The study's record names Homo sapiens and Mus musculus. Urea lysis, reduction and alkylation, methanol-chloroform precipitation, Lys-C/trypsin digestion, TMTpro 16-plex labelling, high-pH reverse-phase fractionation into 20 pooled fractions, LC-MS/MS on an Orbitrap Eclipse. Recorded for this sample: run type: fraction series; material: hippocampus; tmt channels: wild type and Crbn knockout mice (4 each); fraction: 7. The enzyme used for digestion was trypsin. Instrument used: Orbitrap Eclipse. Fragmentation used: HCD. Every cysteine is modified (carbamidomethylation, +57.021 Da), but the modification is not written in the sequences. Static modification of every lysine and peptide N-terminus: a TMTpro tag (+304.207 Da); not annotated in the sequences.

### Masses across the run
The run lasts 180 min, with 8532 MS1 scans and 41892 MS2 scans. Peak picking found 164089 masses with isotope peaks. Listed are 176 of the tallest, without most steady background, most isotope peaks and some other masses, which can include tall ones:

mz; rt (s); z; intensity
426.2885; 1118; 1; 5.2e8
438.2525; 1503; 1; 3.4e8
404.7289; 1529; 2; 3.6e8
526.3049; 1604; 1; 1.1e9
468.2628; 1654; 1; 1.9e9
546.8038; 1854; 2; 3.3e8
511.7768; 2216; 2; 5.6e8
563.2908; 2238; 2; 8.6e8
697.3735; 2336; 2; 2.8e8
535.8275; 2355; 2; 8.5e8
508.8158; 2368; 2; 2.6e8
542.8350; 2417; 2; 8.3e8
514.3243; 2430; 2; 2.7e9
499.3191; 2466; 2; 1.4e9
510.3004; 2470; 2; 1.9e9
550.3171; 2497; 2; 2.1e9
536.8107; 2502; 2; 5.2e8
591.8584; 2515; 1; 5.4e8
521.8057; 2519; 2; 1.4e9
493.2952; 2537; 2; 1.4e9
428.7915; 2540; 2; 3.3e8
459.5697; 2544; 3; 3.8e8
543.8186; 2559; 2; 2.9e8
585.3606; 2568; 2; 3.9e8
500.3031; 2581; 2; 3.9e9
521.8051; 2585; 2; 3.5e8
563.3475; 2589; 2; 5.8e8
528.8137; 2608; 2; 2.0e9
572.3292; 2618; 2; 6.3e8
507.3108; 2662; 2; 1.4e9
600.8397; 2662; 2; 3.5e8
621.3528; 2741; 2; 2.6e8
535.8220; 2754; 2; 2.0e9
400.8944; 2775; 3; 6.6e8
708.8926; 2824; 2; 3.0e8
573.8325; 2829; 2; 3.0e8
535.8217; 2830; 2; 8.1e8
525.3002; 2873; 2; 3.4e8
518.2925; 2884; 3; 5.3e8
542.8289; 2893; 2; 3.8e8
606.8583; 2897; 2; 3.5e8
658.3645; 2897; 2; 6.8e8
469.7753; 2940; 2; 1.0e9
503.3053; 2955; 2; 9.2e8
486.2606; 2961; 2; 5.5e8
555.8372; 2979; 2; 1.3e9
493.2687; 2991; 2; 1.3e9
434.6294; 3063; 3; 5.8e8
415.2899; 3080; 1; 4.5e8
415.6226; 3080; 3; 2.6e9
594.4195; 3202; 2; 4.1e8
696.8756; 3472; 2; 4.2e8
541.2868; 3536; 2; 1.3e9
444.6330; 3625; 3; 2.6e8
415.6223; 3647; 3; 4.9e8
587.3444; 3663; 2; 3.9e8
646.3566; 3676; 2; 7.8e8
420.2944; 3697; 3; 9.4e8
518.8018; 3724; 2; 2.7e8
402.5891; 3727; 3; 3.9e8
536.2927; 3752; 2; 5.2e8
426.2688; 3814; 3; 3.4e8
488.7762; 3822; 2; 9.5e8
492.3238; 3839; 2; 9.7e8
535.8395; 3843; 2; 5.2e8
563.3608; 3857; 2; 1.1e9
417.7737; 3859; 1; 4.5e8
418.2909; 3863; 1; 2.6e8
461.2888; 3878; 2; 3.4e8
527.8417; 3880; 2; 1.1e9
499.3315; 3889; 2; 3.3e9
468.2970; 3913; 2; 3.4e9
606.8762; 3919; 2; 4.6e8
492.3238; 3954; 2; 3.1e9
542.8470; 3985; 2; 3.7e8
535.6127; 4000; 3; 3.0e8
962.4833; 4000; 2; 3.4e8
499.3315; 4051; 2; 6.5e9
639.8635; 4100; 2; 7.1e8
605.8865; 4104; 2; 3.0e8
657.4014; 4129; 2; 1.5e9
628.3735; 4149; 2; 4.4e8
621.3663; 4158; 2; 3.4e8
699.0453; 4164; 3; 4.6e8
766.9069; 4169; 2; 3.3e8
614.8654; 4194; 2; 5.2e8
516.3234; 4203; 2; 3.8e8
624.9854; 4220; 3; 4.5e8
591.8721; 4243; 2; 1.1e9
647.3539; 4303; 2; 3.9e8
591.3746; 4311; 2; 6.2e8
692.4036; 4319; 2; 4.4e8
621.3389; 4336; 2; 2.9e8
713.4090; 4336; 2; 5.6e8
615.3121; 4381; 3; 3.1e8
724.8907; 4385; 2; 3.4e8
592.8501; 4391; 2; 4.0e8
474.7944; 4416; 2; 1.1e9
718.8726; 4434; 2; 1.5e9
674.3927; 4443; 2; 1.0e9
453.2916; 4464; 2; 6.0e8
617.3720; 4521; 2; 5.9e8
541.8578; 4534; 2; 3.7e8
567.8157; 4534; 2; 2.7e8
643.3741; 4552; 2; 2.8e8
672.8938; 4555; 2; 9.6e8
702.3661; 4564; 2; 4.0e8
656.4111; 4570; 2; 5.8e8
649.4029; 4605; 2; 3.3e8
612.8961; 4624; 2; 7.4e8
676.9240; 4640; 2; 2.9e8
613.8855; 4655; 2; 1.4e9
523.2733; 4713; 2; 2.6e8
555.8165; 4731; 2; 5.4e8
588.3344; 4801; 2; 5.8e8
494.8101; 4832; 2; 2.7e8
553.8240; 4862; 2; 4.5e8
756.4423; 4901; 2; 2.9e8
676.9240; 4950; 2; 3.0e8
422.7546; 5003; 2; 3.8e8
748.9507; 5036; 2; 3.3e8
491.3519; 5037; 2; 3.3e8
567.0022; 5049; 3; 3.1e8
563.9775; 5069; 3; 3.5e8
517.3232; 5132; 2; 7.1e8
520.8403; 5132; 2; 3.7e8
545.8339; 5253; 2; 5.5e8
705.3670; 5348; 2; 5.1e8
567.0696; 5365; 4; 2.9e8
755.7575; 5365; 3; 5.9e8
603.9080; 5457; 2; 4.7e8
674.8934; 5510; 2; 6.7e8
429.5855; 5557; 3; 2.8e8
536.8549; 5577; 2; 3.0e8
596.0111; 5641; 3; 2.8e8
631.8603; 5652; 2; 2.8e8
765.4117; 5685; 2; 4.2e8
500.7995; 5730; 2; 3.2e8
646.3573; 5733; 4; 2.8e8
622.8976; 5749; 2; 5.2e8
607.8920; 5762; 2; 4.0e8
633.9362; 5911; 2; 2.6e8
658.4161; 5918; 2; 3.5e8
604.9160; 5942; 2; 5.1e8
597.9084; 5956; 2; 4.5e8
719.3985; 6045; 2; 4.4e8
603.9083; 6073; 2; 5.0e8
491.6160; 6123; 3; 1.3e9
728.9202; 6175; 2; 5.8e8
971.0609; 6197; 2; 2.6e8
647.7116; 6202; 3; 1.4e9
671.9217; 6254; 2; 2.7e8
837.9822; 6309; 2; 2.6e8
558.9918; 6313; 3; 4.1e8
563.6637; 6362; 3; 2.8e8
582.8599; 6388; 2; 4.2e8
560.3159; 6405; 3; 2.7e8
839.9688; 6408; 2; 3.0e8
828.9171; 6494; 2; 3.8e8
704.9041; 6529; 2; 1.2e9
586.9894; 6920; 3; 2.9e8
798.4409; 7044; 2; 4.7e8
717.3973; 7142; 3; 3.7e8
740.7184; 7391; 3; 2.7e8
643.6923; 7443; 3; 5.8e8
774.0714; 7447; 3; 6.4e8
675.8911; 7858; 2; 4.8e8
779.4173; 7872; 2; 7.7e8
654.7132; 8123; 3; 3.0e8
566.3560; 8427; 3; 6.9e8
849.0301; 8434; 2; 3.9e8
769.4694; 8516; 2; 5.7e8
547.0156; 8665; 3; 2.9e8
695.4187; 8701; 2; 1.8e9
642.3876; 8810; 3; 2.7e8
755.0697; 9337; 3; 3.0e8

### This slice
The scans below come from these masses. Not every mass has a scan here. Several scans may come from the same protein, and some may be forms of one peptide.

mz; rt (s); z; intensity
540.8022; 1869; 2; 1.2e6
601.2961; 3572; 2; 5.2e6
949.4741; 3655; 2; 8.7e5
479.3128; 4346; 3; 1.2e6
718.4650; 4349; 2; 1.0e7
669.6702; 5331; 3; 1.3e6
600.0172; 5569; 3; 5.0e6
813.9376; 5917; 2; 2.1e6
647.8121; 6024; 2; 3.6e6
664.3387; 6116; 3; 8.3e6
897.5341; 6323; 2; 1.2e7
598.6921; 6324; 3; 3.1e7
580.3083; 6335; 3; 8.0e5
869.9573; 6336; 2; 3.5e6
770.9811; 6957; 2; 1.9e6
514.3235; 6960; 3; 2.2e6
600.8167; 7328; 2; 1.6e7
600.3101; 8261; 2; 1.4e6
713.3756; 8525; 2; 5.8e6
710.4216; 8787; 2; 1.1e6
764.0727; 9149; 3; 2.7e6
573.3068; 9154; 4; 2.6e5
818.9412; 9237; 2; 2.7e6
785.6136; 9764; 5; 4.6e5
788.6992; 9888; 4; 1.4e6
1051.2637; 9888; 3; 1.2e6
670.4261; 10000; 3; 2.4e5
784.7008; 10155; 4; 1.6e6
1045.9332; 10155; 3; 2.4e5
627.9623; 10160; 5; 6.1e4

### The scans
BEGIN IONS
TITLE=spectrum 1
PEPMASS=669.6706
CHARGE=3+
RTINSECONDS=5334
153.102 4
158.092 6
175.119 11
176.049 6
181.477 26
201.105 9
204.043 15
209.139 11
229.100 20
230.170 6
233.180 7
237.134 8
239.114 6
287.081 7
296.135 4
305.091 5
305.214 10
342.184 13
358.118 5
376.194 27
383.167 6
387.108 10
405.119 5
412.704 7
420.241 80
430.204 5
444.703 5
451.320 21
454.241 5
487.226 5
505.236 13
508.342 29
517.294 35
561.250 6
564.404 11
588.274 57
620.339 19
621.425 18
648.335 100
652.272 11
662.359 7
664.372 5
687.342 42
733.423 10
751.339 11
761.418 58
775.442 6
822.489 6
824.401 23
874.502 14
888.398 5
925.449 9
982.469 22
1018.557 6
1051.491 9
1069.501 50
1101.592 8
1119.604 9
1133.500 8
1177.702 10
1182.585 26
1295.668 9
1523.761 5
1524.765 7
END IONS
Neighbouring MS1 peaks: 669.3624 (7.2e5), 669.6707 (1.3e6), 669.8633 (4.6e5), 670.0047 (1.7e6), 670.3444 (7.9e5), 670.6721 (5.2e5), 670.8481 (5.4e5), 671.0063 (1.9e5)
Likeliest peptide: DPMLLSGTHVM[Oxidation]EGSGR
Est. probability: 0.99
Protein: Plasma membrane calcium-transporting ATPase 2 (Atp2b2, Q9R0K7) (or a close relative)
Marked peaks: 158.092: y1-NH3, 175.119: y1, 201.105: int. PM-CO, 209.139: int. HV-CO, 229.100: int. PM, 237.134: int. HV, 239.114: int. TH, 296.135: int. GTH, 305.214: whole tag, 342.184: int. PML, 376.194: y4, 383.167: int. SGTH, 412.704: y8-CH4SO^2, 420.241: b1, 444.703: y8^2, 487.226: y5-H2O, 505.236: y5, 517.294: b2, 588.274: y6-CH4SO, 620.339: a3, 648.335: b3, 652.272: y6, 687.342: y7-CH4SO, 733.423: a4, 751.339: y7, 761.418: b4, 824.401: y8-CH4SO, 874.502: b5, 888.398: y8, 925.449: y9-CH4SO, 982.469: y10-CH4SO, 1018.557: b7, 1069.501: y11-CH4SO, 1101.592: b8-H2O, 1119.604: b8, 1133.500: y11, 1182.585: y12-CH4SO, 1295.668: y13-CH4SO, 1523.761: y15-CH4SO, 1524.765: y15-CH4SO iso1

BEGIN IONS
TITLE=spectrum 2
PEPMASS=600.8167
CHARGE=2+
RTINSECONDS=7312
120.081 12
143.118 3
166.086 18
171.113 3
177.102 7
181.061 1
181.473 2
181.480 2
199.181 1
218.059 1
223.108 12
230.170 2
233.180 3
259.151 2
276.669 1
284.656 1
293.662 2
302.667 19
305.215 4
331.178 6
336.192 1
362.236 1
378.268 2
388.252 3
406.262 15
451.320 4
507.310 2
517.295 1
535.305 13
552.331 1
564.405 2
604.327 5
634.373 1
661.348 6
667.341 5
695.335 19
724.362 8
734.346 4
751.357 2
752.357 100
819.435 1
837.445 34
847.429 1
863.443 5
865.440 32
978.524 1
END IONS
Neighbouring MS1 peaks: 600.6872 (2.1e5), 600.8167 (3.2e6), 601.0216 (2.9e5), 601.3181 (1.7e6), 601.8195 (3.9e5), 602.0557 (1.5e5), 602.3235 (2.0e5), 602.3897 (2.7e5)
Likeliest peptide: TECGLLGF
Est. probability: 0.99
Protein: Plasma membrane calcium-transporting ATPase 2 (Atp2b2, Q9R0K7) (or a close relative)
Marked peaks: 120.081: immonium F, 143.118: int. GL-CO, 166.086: y1, 171.113: int. GL, 218.059: int. CG, 223.108: y2, 305.215: whole tag, 336.192: y3, 378.268: a1, 406.262: b1, 507.310: a2, 517.295: b2-H2O, 535.305: b2, 667.341: a3, 695.335: b3, 724.362: a4, 734.346: b4-H2O, 752.357: b4, 837.445: a5, 847.429: b5-H2O, 865.440: b5, 978.524: b6

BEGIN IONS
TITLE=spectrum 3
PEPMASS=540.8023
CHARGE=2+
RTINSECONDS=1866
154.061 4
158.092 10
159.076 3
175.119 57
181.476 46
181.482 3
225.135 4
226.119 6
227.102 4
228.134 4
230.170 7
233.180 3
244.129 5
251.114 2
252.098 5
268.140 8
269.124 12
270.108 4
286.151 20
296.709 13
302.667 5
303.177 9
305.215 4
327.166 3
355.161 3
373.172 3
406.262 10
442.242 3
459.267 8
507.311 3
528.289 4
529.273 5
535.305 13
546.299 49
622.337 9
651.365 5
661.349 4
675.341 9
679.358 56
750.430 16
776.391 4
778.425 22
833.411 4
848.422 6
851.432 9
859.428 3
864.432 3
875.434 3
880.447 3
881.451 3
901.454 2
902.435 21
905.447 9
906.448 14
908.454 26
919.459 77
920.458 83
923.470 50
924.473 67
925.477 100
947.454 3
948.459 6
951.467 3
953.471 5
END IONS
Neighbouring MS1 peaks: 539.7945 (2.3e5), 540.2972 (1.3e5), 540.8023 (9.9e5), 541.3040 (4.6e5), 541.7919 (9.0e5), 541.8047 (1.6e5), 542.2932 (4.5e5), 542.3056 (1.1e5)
Likeliest peptide: TESGVQR
Est. probability: 0.99
Protein: Protein FAM110B (Fam110b, Q8C739)
Marked peaks: 158.092: y1-NH3, 175.119: y1, 226.119: int. SGV-H2O, 244.129: int. SGV, 286.151: y2-NH3, 303.177: y2, 305.215: whole tag, 373.172: int. ESGV, 406.262: b1, 442.242: y4-NH3, 459.267: y4, 507.311: a2, 528.289: y5-H2O, 529.273: y5-NH3, 535.305: b2, 546.299: y5, 622.337: b3, 651.365: a4, 661.349: b4-H2O, 675.341: y6, 679.358: b4, 750.430: a5, 778.425: b5

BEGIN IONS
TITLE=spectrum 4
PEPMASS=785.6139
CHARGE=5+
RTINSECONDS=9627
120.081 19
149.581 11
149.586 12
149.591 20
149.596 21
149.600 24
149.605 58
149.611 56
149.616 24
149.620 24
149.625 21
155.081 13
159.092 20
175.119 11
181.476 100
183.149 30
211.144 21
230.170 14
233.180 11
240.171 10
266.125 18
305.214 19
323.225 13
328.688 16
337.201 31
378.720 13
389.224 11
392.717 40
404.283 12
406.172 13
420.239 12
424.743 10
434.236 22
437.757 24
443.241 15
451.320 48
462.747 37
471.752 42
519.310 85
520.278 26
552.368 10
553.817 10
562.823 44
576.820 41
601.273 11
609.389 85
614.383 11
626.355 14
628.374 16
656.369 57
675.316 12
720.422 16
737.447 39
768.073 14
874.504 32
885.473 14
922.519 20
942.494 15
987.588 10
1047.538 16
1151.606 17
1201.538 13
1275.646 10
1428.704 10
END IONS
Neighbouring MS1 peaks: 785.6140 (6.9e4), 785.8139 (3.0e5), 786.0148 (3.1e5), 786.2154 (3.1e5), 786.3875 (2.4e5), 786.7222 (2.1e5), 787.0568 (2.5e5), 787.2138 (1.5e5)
Likeliest peptide: VDHQTGPIVWGEPGTNGQHAFYQLIHQGTK
Est. probability: 0.99
Protein: Glucose-6-phosphate isomerase (Gpi, P06745)
Marked peaks: 120.081: immonium F, 155.081: int. GP, 159.092: immonium W, 183.149: int. PI-CO, 211.144: int. PI, 266.125: int. HQ, 305.214: whole tag, 328.688: b3^2, 392.717: b4^2, 404.283: b1, 434.236: b5-H2O^2, 437.757: y5^2, 443.241: b5^2, 451.320: y1, 462.747: b6-H2O^2, 471.752: b6^2, 519.310: b2, 520.278: b7^2, 552.368: y2, 576.820: b8^2, 609.389: y3, 626.355: b9^2, 628.374: a3, 656.369: b3, 720.422: y4-NH3, 737.447: y4, 874.504: y5, 885.473: b5, 942.494: b6, 987.588: y6, 1047.538: y26^3

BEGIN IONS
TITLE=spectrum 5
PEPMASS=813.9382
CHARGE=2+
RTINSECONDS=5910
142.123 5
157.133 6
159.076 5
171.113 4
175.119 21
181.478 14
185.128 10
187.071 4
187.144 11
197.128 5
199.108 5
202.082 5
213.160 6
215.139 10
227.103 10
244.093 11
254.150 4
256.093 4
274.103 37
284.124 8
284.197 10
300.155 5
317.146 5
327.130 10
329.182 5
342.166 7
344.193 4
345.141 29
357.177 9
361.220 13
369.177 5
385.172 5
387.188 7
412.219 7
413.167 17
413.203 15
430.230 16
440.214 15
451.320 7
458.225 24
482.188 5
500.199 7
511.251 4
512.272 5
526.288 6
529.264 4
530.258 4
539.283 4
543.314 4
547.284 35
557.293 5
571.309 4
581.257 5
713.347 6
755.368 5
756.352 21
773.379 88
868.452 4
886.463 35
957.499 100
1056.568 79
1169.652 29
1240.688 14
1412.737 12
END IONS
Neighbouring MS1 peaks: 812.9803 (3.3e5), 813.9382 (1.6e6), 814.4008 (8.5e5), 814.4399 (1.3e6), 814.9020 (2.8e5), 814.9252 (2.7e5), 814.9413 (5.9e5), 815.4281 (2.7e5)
Likeliest peptide: none found

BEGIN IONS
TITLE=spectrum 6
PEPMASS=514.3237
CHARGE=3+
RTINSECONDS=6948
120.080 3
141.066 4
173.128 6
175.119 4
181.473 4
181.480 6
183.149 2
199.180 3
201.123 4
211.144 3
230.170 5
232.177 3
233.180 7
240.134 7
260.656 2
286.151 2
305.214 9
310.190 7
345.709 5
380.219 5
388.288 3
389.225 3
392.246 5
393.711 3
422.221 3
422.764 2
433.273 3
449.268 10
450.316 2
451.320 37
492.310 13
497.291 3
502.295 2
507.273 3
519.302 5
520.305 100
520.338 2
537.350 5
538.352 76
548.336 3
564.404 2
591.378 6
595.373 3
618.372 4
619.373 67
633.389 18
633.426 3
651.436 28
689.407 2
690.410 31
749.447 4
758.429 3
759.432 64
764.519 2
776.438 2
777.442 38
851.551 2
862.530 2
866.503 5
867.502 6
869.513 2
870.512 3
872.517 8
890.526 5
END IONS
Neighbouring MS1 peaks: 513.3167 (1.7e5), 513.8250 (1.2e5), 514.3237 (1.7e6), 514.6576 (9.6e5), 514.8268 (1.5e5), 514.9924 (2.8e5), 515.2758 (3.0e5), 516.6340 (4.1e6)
Likeliest peptide: SGAVASLLSK
Est. probability: 0.99
Protein: CXXC-type zinc finger protein 5 (Cxxc5, Q91WA4)
Marked peaks: 173.128: int. SL-CO, 201.123: int. SL, 305.214: whole tag, 392.246: b1, 449.268: b2, 451.320: y1, 492.310: a3, 502.295: b3-H2O, 520.305: b3, 520.338: y2-H2O, 538.352: y2, 591.378: a4, 619.373: b4, 633.426: y3-H2O, 651.436: y3, 690.410: b5, 749.447: a6, 759.432: b6-H2O, 764.519: y4, 777.442: b6, 851.551: y5, 862.530: a7, 872.517: b7-H2O, 890.526: b7

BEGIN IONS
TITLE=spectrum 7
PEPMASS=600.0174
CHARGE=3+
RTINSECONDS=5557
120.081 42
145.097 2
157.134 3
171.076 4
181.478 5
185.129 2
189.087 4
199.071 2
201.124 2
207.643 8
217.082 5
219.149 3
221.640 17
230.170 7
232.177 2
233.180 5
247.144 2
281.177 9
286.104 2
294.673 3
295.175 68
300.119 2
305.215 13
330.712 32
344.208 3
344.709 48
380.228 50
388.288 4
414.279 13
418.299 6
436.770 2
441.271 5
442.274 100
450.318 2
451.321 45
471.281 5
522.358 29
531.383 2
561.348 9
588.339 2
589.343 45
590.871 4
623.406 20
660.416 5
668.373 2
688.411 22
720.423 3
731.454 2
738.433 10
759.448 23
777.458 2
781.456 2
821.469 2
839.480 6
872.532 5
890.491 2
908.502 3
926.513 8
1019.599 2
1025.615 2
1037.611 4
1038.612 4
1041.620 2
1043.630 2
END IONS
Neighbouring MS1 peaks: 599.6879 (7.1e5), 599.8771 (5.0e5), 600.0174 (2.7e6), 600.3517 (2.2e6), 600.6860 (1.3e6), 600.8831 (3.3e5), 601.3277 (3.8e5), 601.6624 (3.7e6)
Likeliest peptide: HFVALSTN[Deamidated]TAK
Est. probability: 0.99
Protein: Glucose-6-phosphate isomerase (Gpi, P06745)
Marked peaks: 120.081: immonium F, 157.134: int. AL-CO, 171.076: int. ST-H2O, 185.129: int. AL, 189.087: int. ST, 199.071: int. TN[Deamidated]-H2O, 201.124: int. LS, 217.082: int. TN[Deamidated], 219.149: int. FV-CO, 221.640: b1^2, 247.144: int. FV, 295.175: b2^2, 305.215: whole tag, 344.709: b3^2, 380.228: b4^2, 414.279: a1, 436.770: b5^2, 442.274: b1, 451.321: y1, 471.281: b6-H2O^2, 522.358: y2, 561.348: a2, 589.343: b2, 623.406: y3, 660.416: a3, 688.411: b3, 720.423: y4-H2O, 731.454: a4, 738.433: y4, 759.448: b4, 821.469: y5-H2O, 839.480: y5, 872.532: b5, 908.502: y6-H2O, 926.513: y6

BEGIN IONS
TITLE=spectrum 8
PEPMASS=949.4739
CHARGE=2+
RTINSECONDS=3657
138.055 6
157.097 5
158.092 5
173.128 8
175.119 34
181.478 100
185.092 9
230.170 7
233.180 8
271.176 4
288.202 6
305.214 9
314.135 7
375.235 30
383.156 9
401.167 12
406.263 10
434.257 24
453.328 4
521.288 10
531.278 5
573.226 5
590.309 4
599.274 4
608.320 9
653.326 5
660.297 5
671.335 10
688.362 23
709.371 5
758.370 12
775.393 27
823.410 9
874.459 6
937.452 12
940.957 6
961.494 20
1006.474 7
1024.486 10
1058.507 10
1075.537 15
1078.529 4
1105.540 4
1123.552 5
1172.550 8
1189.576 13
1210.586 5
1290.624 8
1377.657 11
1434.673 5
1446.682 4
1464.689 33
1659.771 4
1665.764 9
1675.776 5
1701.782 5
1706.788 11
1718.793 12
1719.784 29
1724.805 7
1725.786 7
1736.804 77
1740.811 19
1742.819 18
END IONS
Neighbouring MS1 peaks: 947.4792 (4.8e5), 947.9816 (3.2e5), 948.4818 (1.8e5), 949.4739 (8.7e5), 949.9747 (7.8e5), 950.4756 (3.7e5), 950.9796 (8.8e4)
Likeliest peptide: ESSTNNSVSPSESLR
Est. probability: 0.99
Protein: Transducin-like enhancer protein 3 (Tle3, Q08122)
Marked peaks: 157.097: int. SP-CO, 158.092: y1-NH3, 175.119: y1, 185.092: int. SP, 271.176: y2-NH3, 288.202: y2, 305.214: whole tag, 314.135: int. PSE, 375.235: y3, 401.167: int. SPSE, 406.263: a1, 434.257: b1, 521.288: b2, 590.309: b3-H2O, 608.320: b3, 671.335: y6-NH3, 688.362: y6, 709.371: b4, 758.370: y7-NH3, 775.393: y7, 823.410: b5, 874.459: y8, 937.452: b6, 940.957: parent-NH3^2, 961.494: y9, 1006.474: b7-H2O, 1024.486: b7, 1058.507: y10-NH3, 1075.537: y10, 1105.540: b8-H2O, 1123.552: b8, 1172.550: y11-NH3, 1189.576: y11, 1210.586: b9, 1290.624: y12, 1377.657: y13, 1446.682: y14-H2O, 1464.689: y14, 1706.788: b14-NH3

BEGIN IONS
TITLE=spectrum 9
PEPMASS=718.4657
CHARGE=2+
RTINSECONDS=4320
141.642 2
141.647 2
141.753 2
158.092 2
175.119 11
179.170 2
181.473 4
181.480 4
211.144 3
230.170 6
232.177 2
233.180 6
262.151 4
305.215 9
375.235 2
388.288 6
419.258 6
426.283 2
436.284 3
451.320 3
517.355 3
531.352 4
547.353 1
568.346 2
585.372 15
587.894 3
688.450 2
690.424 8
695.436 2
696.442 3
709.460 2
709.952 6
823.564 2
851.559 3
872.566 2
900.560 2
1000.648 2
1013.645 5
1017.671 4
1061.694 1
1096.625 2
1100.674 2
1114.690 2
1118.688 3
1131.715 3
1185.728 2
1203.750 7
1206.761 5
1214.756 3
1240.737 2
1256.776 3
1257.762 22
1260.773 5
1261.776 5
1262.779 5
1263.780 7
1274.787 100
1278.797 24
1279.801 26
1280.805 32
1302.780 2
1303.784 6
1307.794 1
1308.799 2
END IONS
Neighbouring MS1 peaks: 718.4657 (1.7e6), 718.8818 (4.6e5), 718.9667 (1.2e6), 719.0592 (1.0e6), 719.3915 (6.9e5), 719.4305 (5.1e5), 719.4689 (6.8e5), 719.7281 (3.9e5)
Likeliest peptide: NKPLISR
Est. probability: 0.98
Protein: Plasma membrane calcium-transporting ATPase 2 (Atp2b2, Q9R0K7) (or a close relative)
Marked peaks: 158.092: y1-NH3, 175.119: y1, 262.151: y2, 305.215: whole tag, 375.235: y3, 419.258: b1, 531.352: b4^2, 568.346: y5-NH3, 585.372: y5, 587.894: b5^2, 709.460: parent-H2O^2, 709.952: parent-NH3^2, 823.564: a2, 851.559: b2, 1000.648: y6-NH3, 1017.671: y6, 1061.694: b4

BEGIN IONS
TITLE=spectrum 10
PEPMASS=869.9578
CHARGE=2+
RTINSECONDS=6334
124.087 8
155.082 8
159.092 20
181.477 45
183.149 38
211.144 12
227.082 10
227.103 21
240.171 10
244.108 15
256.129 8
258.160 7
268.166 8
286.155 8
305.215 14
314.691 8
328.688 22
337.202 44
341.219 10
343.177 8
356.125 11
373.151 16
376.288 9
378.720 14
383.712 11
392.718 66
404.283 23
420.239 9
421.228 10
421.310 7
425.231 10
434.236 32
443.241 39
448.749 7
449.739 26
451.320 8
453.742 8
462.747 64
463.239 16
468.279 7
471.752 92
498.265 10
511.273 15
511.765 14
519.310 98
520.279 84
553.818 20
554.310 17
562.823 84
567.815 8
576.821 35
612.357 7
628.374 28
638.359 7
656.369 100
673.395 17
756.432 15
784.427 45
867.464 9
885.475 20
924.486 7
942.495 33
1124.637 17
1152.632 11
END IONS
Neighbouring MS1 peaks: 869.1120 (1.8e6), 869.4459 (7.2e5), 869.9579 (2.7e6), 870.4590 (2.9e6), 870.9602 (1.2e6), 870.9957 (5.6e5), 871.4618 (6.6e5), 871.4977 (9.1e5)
Against scan 4, this peptide measures about 2185.13 Da lighter. Recurring here: scan 4's b1, b2, b3, b5, b6, b6^2, b7^2 and b8^2.
Likeliest peptide: VDHQTGPIVWGEP
Est. probability: 0.99
Protein: Glucose-6-phosphate isomerase (Gpi, P06745)
Marked peaks: 155.082: int. GP, 159.092: immonium W, 183.149: int. PI-CO, 211.144: int. PI, 227.103: y2-H2O, 244.108: int. WG, 256.129: int. TGP, 258.160: int. VW-CO, 268.166: int. GPI, 286.155: int. VW, 305.215: whole tag, 343.177: int. VWG, 373.151: int. WGE, 376.288: a1, 404.283: b1, 462.747: b6-H2O^2, 463.239: b6-NH3^2, 471.752: b6^2, 511.273: b7-H2O^2, 511.765: b7-NH3^2, 519.310: b2, 520.279: b7^2, 567.815: b8-H2O^2, 576.821: b8^2, 628.374: a3, 638.359: b3-H2O, 656.369: b3, 756.432: a4, 784.427: b4, 867.464: b5-H2O, 885.475: b5, 924.486: b6-H2O, 942.495: b6, 1124.637: a8, 1152.632: b8

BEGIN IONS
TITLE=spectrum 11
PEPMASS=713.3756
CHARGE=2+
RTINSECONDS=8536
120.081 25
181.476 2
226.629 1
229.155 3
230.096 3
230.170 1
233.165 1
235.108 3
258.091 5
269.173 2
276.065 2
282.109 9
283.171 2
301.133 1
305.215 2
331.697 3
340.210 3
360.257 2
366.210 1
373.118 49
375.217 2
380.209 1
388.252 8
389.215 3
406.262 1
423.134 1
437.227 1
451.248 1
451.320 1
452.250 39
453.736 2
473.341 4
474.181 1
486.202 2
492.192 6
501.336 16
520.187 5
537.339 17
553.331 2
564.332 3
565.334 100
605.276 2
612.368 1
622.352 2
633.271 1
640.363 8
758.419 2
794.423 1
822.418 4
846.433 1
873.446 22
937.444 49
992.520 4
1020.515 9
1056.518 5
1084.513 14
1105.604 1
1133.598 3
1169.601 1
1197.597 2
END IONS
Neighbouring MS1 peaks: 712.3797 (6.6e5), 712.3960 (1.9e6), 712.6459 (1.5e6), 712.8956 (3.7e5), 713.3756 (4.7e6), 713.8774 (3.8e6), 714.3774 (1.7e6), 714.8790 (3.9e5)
Likeliest peptide: M[Oxidation]IPCDFLIP
Est. probability: 0.99
Protein: Glucose-6-phosphate isomerase (Gpi, P06745)
Marked peaks: 120.081: immonium F, 229.155: y2, 230.096: int. PC-CO, 258.091: int. PC, 276.065: int. CD, 305.215: whole tag, 373.118: int. PCD, 423.134: int. CDF, 452.250: b1, 486.202: int. IPCD, 501.336: b2-CH4SO, 520.187: int. PCDF, 537.339: a2, 565.334: b2, 633.271: int. PCDFL, 758.419: b4-CH4SO, 794.423: a4, 822.418: b4, 873.446: b5-CH4SO, 937.444: b5, 1020.515: b6-CH4SO, 1056.518: a6, 1084.513: b6, 1133.598: b7-CH4SO, 1169.601: a7, 1197.597: b7

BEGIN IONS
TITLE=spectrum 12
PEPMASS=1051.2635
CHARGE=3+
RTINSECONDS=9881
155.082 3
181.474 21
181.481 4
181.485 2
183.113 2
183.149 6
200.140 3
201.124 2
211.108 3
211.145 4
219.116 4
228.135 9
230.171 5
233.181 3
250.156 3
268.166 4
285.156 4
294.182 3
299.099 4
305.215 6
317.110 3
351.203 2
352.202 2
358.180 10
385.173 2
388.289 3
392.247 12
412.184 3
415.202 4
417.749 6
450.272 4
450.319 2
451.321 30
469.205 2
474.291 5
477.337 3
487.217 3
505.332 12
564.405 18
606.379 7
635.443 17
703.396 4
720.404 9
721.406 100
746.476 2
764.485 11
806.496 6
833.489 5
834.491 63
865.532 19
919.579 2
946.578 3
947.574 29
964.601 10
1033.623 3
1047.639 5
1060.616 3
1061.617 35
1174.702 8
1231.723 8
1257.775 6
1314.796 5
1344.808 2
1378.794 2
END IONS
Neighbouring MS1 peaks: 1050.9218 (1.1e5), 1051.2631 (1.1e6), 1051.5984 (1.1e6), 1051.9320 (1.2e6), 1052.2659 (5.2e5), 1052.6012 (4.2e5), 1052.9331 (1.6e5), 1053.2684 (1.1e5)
Likeliest peptide: SITDIINIGIGGSDLGPLM[Oxidation]VTEALK
Est. probability: 0.90
Competing matches: SITDIINIGIGGSDLGP[Oxidation]LMVTEALK (0.05)
Protein: Glucose-6-phosphate isomerase (Gpi, P06745)
Marked peaks, assuming the first: 155.082: int. GP, 183.113: int. VT-H2O, 183.149: int. PL-CO, 200.140: int. IN-CO, 201.124: int. VT, 211.145: int. PL, 228.135: int. IN, 268.166: int. LGP, 285.156: int. NIG, 305.215: whole tag, 317.110: int. GGSD, 358.180: int. PLM[Oxidation], 392.247: b1, 415.202: int. GPLM[Oxidation], 451.321: y1, 474.291: y6-NH3^2, 477.337: a2, 505.332: b2, 564.405: y2, 606.379: b3, 635.443: y3, 703.396: b4-H2O, 721.406: b4, 746.476: y4-H2O, 764.485: y4, 806.496: a5, 834.491: b5, 865.532: y5, 919.579: a6, 947.574: b6, 964.601: y6, 1033.623: a7, 1047.639: y7-CH4SO, 1061.617: b7, 1174.702: b8, 1231.723: b9, 1257.775: y9-CH4SO, 1314.796: y10-CH4SO, 1344.808: b10, 1378.794: y10

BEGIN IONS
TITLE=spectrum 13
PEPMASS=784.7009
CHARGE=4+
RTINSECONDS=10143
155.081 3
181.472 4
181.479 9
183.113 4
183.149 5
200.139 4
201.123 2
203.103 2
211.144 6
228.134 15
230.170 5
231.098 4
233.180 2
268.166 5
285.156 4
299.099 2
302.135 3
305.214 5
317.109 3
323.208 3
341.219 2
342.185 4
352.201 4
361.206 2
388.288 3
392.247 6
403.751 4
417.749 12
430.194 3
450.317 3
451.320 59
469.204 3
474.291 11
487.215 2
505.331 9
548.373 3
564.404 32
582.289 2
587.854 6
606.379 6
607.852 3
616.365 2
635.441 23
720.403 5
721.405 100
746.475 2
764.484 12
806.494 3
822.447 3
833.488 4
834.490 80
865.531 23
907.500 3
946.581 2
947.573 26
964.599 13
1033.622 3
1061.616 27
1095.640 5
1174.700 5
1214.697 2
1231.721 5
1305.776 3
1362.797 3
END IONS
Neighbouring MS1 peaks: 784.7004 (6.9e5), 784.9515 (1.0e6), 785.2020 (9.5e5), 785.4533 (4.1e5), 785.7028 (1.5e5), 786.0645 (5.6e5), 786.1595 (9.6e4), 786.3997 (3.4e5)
Against scan 12, the neutral mass is about 15.99 Da lighter. Shared peaks include scan 12's b8, b9, y1, y2, y3, y4, y5 and y6. Moved by the same mass: scan 12's y10 to 1362.797.
Likeliest peptide: SITDIINIGIGGSDLGPLMVTEALK
Est. probability: 0.99
Protein: Glucose-6-phosphate isomerase (Gpi, P06745)
Marked peaks: 155.081: int. GP, 183.113: int. VT-H2O, 183.149: int. PL-CO, 200.139: int. IN-CO, 201.123: int. VT, 203.103: int. TE-CO, 211.144: int. PL, 228.134: int. IN, 231.098: int. TE, 268.166: int. LGP, 285.156: int. NIG, 302.135: int. TEA, 305.214: whole tag, 317.109: int. GGSD, 341.219: int. IIN, 342.185: int. PLM, 392.247: b1, 451.320: y1, 474.291: y6-NH3^2, 505.331: b2, 564.404: y2, 606.379: b3, 635.441: y3, 721.405: b4, 746.475: y4-H2O, 764.484: y4, 806.494: a5, 834.490: b5, 865.531: y5, 946.581: y6-H2O, 947.573: b6, 964.599: y6, 1033.622: a7, 1061.616: b7, 1095.640: y7, 1174.700: b8, 1214.697: b9-NH3, 1231.721: b9, 1305.776: y9, 1362.797: y10

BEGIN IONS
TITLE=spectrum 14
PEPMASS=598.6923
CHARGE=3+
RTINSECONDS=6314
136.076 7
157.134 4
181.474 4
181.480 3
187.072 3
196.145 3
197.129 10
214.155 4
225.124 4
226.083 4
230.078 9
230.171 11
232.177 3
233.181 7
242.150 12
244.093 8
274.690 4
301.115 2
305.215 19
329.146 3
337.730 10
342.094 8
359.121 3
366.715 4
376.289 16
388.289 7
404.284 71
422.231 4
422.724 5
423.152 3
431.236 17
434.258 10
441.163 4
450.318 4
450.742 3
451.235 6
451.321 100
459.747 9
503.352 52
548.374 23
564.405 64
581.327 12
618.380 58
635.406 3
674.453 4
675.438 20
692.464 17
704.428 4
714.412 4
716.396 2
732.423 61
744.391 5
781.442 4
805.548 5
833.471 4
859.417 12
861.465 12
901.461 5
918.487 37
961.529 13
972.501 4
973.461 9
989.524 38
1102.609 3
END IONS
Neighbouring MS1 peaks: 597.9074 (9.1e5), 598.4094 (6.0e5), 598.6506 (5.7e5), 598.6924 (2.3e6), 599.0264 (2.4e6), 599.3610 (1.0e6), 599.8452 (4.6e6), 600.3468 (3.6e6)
Likeliest peptide: VVDNEGALQLK
Est. probability: 0.99
Protein: WD repeat-containing protein 13 (Wdr13, Q91V09)
Marked peaks: 187.072: int. EG, 214.155: int. LQ-CO, 226.083: int. NE-H2O, 230.078: int. DN, 242.150: int. LQ, 244.093: int. NE, 301.115: int. NEG, 305.215: whole tag, 329.146: int. VDN, 359.121: int. DNE, 376.289: a1, 404.284: b1, 451.321: y1, 503.352: b2, 564.405: y2, 618.380: b3, 674.453: y3-H2O, 675.438: y3-NH3, 692.464: y3, 704.428: a4, 714.412: b4-H2O, 732.423: b4, 805.548: y4, 833.471: a5, 861.465: b5, 901.461: b6-NH3, 918.487: b6, 961.529: a7, 972.501: b7-NH3, 989.524: b7, 1102.609: b8

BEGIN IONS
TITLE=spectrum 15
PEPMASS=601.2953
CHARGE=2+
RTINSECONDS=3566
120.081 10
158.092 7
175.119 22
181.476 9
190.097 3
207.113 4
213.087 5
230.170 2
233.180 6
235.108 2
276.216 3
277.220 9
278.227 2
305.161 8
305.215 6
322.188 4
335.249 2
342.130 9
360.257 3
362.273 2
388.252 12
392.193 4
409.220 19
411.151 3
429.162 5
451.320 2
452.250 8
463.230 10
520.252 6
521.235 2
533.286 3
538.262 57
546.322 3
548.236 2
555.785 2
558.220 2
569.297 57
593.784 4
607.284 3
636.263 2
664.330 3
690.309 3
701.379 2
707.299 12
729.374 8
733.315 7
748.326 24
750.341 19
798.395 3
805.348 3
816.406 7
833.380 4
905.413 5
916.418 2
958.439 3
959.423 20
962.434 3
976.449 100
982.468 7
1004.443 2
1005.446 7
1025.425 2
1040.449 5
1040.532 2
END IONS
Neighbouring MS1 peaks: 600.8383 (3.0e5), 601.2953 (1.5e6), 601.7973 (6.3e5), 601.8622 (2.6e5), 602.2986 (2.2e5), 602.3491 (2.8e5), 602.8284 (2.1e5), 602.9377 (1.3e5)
Likeliest peptide: M[Oxidation]PDESFR
Est. probability: 0.99
Protein: Plasma membrane calcium-transporting ATPase 2 (Atp2b2, Q9R0K7)
Marked peaks: 120.081: immonium F, 158.092: y1-NH3, 175.119: y1, 305.161: y2-NH3, 305.215: whole tag, 322.188: y2, 342.130: int. PDE, 392.193: y3-NH3, 409.220: y3, 429.162: int. PDES, 452.250: b1, 520.252: y4-H2O, 521.235: y4-NH3, 538.262: y4, 569.297: parent-CH4SO^2, 636.263: y5-NH3, 664.330: b3, 729.374: b4-CH4SO, 733.315: y6-NH3, 750.341: y6, 816.406: b5-CH4SO

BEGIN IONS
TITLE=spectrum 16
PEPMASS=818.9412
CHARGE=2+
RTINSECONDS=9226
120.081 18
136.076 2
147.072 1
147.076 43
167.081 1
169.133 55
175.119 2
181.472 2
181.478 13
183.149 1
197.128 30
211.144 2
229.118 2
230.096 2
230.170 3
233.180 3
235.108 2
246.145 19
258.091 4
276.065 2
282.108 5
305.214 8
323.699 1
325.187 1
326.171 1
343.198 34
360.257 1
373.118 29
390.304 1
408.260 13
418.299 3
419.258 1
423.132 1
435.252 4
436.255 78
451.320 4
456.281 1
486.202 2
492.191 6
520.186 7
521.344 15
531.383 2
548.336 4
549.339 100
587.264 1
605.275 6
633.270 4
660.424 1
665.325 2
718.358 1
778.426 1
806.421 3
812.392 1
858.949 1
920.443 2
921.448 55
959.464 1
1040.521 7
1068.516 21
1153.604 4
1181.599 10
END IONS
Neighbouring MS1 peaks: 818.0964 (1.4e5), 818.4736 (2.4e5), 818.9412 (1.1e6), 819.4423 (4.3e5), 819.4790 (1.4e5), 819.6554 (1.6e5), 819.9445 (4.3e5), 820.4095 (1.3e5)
Likeliest peptide: MIPCDFLIPVQ
Est. probability: 0.99
Protein: Glucose-6-phosphate isomerase (Gpi, P06745)
Marked peaks: 120.081: immonium F, 147.076: y1, 169.133: int. PV-CO, 183.149: int. IP-CO, 197.128: int. PV, 211.144: int. IP, 229.118: y2-NH3, 230.096: int. PC-CO, 246.145: y2, 258.091: int. PC, 276.065: int. CD, 305.214: whole tag, 325.187: y3-H2O, 326.171: y3-NH3, 343.198: y3, 373.118: int. PCD, 408.260: a1, 423.132: int. CDF, 436.255: b1, 456.281: y4, 486.202: int. IPCD, 520.186: int. PCDF, 521.344: a2, 549.339: b2, 633.270: int. PCDFL, 778.426: a4, 806.421: b4, 921.448: b5, 1040.521: a6, 1068.516: b6, 1153.604: a7, 1181.599: b7

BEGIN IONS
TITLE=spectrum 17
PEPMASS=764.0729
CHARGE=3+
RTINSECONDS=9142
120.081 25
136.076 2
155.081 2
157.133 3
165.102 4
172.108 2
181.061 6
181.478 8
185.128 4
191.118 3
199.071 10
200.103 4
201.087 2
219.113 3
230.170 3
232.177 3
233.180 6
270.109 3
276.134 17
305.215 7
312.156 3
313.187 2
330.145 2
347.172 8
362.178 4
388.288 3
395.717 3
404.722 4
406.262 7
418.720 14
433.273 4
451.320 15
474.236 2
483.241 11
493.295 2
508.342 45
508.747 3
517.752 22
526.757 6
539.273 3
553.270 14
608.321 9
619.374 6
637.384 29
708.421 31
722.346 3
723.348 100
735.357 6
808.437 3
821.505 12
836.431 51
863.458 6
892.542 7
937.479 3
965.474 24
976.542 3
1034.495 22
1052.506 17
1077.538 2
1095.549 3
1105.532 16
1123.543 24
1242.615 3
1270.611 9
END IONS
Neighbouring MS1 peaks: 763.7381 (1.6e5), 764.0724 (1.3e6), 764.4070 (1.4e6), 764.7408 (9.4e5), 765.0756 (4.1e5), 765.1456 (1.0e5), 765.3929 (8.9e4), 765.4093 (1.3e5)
Likeliest peptide: TSDDIESAFQALAEGK
Est. probability: 0.99
Protein: Spectrin alpha chain, erythrocytic 1 (Spta1, P08032)
Marked peaks: 120.081: immonium F, 157.133: int. AL-CO, 172.108: int. QA-CO, 185.128: int. AL, 191.118: int. AF-CO, 200.103: int. QA, 201.087: int. AE, 219.113: int. AF, 276.134: int. FQ, 305.215: whole tag, 313.187: int. QAL, 347.172: int. AFQ, 406.262: b1, 451.320: y1, 493.295: b2, 508.342: y2, 608.321: b3, 619.374: y3-H2O, 637.384: y3, 708.421: y4, 723.348: b4, 808.437: a5, 821.505: y5, 836.431: b5, 892.542: y6, 937.479: a6, 965.474: b6, 1034.495: b7-H2O, 1052.506: b7, 1095.549: a8, 1105.532: b8-H2O, 1123.543: b8, 1242.615: a9, 1270.611: b9

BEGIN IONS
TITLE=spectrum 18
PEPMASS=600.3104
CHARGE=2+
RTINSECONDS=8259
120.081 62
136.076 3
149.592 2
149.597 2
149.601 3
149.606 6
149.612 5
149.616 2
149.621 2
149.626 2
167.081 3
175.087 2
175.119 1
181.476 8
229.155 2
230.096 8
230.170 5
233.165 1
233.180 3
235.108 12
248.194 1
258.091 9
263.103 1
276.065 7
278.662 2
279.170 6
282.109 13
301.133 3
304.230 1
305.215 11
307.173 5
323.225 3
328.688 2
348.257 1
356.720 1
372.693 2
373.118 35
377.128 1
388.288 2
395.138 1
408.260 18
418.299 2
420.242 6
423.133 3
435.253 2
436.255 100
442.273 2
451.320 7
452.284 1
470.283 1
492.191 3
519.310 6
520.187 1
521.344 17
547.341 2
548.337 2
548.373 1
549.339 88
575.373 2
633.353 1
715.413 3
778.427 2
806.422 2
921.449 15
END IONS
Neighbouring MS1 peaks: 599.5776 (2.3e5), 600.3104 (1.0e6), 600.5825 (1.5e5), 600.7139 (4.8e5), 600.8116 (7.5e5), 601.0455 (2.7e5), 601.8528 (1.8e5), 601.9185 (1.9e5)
Relative to scan 16, this peptide measures about 437.26 Da lighter. Recurring here: that scan's b1, b2, b4 and b5.
Likeliest peptide: MIPCDFL
Est. probability: 0.85
Competing matches: anything else (0.15)
Protein: Glucose-6-phosphate isomerase (Gpi, P06745)
Marked peaks: 120.081: immonium F, 230.096: int. PC-CO, 235.108: int. DF-CO, 258.091: int. PC, 263.103: int. DF, 276.065: int. CD, 279.170: y2, 305.215: whole tag, 373.118: int. PCD, 408.260: a1, 423.133: int. CDF, 436.255: b1, 520.187: int. PCDF, 521.344: a2, 549.339: b2, 778.427: a4, 806.422: b4, 921.449: b5

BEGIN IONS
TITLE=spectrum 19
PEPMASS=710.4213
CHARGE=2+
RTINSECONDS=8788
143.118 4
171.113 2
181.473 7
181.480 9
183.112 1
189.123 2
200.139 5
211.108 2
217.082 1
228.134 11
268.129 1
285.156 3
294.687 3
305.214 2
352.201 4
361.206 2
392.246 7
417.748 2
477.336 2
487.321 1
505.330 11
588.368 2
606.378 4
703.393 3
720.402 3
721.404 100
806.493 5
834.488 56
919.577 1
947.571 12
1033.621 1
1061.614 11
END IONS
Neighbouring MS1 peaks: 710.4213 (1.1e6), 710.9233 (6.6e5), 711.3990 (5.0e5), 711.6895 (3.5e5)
Compared with scan 13, the neutral mass is about 1715.95 Da lighter. Recurring here: that scan's b1, b2, b3, b4, b5, b6 and b7.
Likeliest peptide: SITDIINIGIG
Est. probability: 0.99
Protein: Glucose-6-phosphate isomerase (Gpi, P06745)
Marked peaks: 171.113: y2-H2O, 189.123: y2, 217.082: int. TD, 228.134: y3-H2O, 285.156: int. NIG, 305.214: whole tag, 392.246: b1, 477.336: a2, 487.321: b2-H2O, 505.330: b2, 588.368: b3-H2O, 606.378: b3, 703.393: b4-H2O, 721.404: b4, 806.493: a5, 834.488: b5, 919.577: a6, 947.571: b6, 1033.621: a7, 1061.614: b7

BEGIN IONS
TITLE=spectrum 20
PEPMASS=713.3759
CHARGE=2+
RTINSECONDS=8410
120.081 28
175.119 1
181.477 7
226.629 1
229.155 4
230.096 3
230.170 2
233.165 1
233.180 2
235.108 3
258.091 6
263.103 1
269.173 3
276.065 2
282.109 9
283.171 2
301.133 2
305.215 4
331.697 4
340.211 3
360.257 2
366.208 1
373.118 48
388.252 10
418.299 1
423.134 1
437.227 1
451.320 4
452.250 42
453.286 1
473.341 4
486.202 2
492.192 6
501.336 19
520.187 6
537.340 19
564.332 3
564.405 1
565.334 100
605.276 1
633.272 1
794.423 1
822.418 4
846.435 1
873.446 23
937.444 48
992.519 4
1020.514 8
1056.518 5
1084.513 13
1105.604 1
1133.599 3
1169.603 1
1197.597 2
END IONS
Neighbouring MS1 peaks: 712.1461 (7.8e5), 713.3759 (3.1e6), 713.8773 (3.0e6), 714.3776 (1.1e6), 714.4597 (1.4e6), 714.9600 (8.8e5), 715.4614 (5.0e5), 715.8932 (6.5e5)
The same precursor as scan 11, but 2 min earlier. Shared peaks include that scan's b1, b2, b4, b5, b6, b7 and y2.
Likeliest peptide: M[Oxidation]IPCDFLIP
Est. probability: 0.99
Protein: Glucose-6-phosphate isomerase (Gpi, P06745)
Marked peaks: 120.081: immonium F, 229.155: y2, 230.096: int. PC-CO, 235.108: int. DF-CO, 258.091: int. PC, 263.103: int. DF, 276.065: int. CD, 305.215: whole tag, 373.118: int. PCD, 423.134: int. CDF, 452.250: b1, 486.202: int. IPCD, 501.336: b2-CH4SO, 520.187: int. PCDF, 537.340: a2, 565.334: b2, 633.272: int. PCDFL, 794.423: a4, 822.418: b4, 873.446: b5-CH4SO, 937.444: b5, 1020.514: b6-CH4SO, 1056.518: a6, 1084.513: b6, 1133.599: b7-CH4SO, 1169.603: a7, 1197.597: b7

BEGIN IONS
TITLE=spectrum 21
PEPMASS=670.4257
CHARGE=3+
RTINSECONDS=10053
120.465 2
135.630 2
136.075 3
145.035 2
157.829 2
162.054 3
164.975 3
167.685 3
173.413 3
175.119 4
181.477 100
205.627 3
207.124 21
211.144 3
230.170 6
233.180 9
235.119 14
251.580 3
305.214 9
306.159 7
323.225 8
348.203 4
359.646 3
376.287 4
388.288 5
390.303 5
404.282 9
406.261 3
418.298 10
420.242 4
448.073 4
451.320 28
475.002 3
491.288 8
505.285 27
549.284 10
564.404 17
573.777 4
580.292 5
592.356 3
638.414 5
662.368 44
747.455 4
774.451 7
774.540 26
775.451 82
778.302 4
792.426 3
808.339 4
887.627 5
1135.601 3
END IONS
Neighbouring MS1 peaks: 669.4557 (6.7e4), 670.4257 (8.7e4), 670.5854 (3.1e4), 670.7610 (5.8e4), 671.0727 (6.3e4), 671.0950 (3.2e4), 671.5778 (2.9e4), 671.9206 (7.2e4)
Likeliest peptide: DELLPHILPLLK
Est. probability: 0.98
Protein: Transportin-1 (Tnpo1, Q8BFY9)
Marked peaks: 207.124: int. PH-CO, 211.144: int. LP, 235.119: int. PH, 305.214: whole tag, 348.203: int. LPH, 420.242: b1, 451.320: y1, 505.285: b6^2, 549.284: b2, 564.404: y2, 662.368: b3, 747.455: a4, 774.540: y4, 775.451: b4, 887.627: y5

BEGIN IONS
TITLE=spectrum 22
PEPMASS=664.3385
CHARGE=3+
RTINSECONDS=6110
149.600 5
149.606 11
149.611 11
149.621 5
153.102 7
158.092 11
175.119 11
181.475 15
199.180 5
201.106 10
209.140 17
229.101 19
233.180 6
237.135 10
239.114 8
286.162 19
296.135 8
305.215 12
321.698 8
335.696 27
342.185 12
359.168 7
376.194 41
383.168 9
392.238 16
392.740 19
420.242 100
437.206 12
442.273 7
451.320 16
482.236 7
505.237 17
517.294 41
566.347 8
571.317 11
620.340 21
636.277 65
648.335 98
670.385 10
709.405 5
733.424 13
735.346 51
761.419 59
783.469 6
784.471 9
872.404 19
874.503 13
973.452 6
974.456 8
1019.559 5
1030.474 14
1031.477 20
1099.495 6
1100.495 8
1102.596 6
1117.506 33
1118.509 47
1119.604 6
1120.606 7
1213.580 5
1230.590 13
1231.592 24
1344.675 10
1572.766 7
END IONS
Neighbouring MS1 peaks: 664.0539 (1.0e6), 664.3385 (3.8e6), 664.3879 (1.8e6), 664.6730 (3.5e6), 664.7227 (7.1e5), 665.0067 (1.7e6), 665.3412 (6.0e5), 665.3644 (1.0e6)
Against scan 1, this peptide measures about 16.00 Da lighter. Shared peaks include that scan's b2, b3, b4, b5, b8, y1, y4 and y5. Shifted by that mass: that scan's y6 to 636.277, y7 to 735.346, y8 to 872.404, y11 to 1117.506.
Likeliest peptide: DPMLLSGTHVMEGSGR
Est. probability: 0.99
Protein: Plasma membrane calcium-transporting ATPase 2 (Atp2b2, Q9R0K7) (or a close relative)
Marked peaks: 158.092: y1-NH3, 175.119: y1, 201.106: int. PM-CO, 209.140: int. HV-CO, 229.101: int. PM, 237.135: int. HV, 239.114: int. TH, 296.135: int. GTH, 305.215: whole tag, 342.185: int. PML, 359.168: y4-NH3, 376.194: y4, 383.168: int. SGTH, 420.242: b1, 505.237: y5, 517.294: b2, 620.340: a3, 636.277: y6, 648.335: b3, 733.424: a4, 735.346: y7, 761.419: b4, 872.404: y8, 874.503: b5, 973.452: y9, 1030.474: y10, 1099.495: y11-H2O, 1100.495: y11-H2O iso1, 1117.506: y11, 1119.604: b8, 1120.606: b8 iso1, 1230.590: y12

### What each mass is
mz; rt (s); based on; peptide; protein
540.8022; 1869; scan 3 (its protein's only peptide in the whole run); TESGVQR; Fam110b (rests on one peptide)
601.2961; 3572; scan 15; M[Oxidation]PDESFR; Atp2b2
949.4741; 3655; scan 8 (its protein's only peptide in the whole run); ESSTNNSVSPSESLR; Tle3 (rests on one peptide)
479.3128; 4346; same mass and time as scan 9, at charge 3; NKPLISR; Atp2b2 (or a close relative)
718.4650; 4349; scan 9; NKPLISR; Atp2b2 (or a close relative)
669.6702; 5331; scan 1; DPMLLSGTHVM[Oxidation]EGSGR; Atp2b2 (or a close relative)
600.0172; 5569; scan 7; HFVALSTN[Deamidated]TAK; Gpi
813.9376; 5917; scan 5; unknown; -
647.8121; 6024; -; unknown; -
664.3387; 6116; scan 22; DPMLLSGTHVMEGSGR; Atp2b2 (or a close relative)
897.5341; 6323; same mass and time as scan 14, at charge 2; VVDNEGALQLK; Wdr13
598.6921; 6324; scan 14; VVDNEGALQLK; Wdr13
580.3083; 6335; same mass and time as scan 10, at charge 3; VDHQTGPIVWGEP; Gpi
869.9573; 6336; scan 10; VDHQTGPIVWGEP; Gpi
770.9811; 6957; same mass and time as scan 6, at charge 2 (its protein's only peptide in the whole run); SGAVASLLSK; Cxxc5 (rests on one peptide)
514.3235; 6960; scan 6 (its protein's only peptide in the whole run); SGAVASLLSK; Cxxc5 (rests on one peptide)
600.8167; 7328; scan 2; TECGLLGF; Atp2b2 (or a close relative)
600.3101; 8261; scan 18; MIPCDFL; Gpi
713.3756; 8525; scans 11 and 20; M[Oxidation]IPCDFLIP; Gpi
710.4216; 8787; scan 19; SITDIINIGIG; Gpi
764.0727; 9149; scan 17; TSDDIESAFQALAEGK; Spta1
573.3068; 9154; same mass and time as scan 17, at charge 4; TSDDIESAFQALAEGK; Spta1
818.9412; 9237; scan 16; MIPCDFLIPVQ; Gpi
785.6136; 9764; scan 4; VDHQTGPIVWGEPGTNGQHAFYQLIHQGTK; Gpi
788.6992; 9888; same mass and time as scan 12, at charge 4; SITDIINIGIGGSDLGPLM[Oxidation]VTEALK (site uncertain); Gpi
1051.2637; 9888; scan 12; SITDIINIGIGGSDLGPLM[Oxidation]VTEALK (site uncertain); Gpi
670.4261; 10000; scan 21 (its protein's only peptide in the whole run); DELLPHILPLLK; Tnpo1 (rests on one peptide)
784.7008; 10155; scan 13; SITDIINIGIGGSDLGPLMVTEALK; Gpi
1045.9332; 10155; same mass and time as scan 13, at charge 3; SITDIINIGIGGSDLGPLMVTEALK; Gpi
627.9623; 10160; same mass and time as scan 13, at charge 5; SITDIINIGIGGSDLGPLMVTEALK; Gpi

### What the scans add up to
- Scans 1, 2, 9, 15 and 22: 4 peptides of Plasma membrane calcium-transporting ATPase 2 (Atp2b2, Q9R0K7). These scans cover residues 255-270, 524-531, 570-576 and 898-904 of its 1198 residues. 3 of the peptides could also come from a close relative.
- Scans 4, 7, 10, 11, 12, 13, 16, 18, 19 and 20: 8 peptides of Glucose-6-phosphate isomerase (Gpi, P06745). These scans cover residues 148-172, 242-252 and 371-411 of its 558 residues.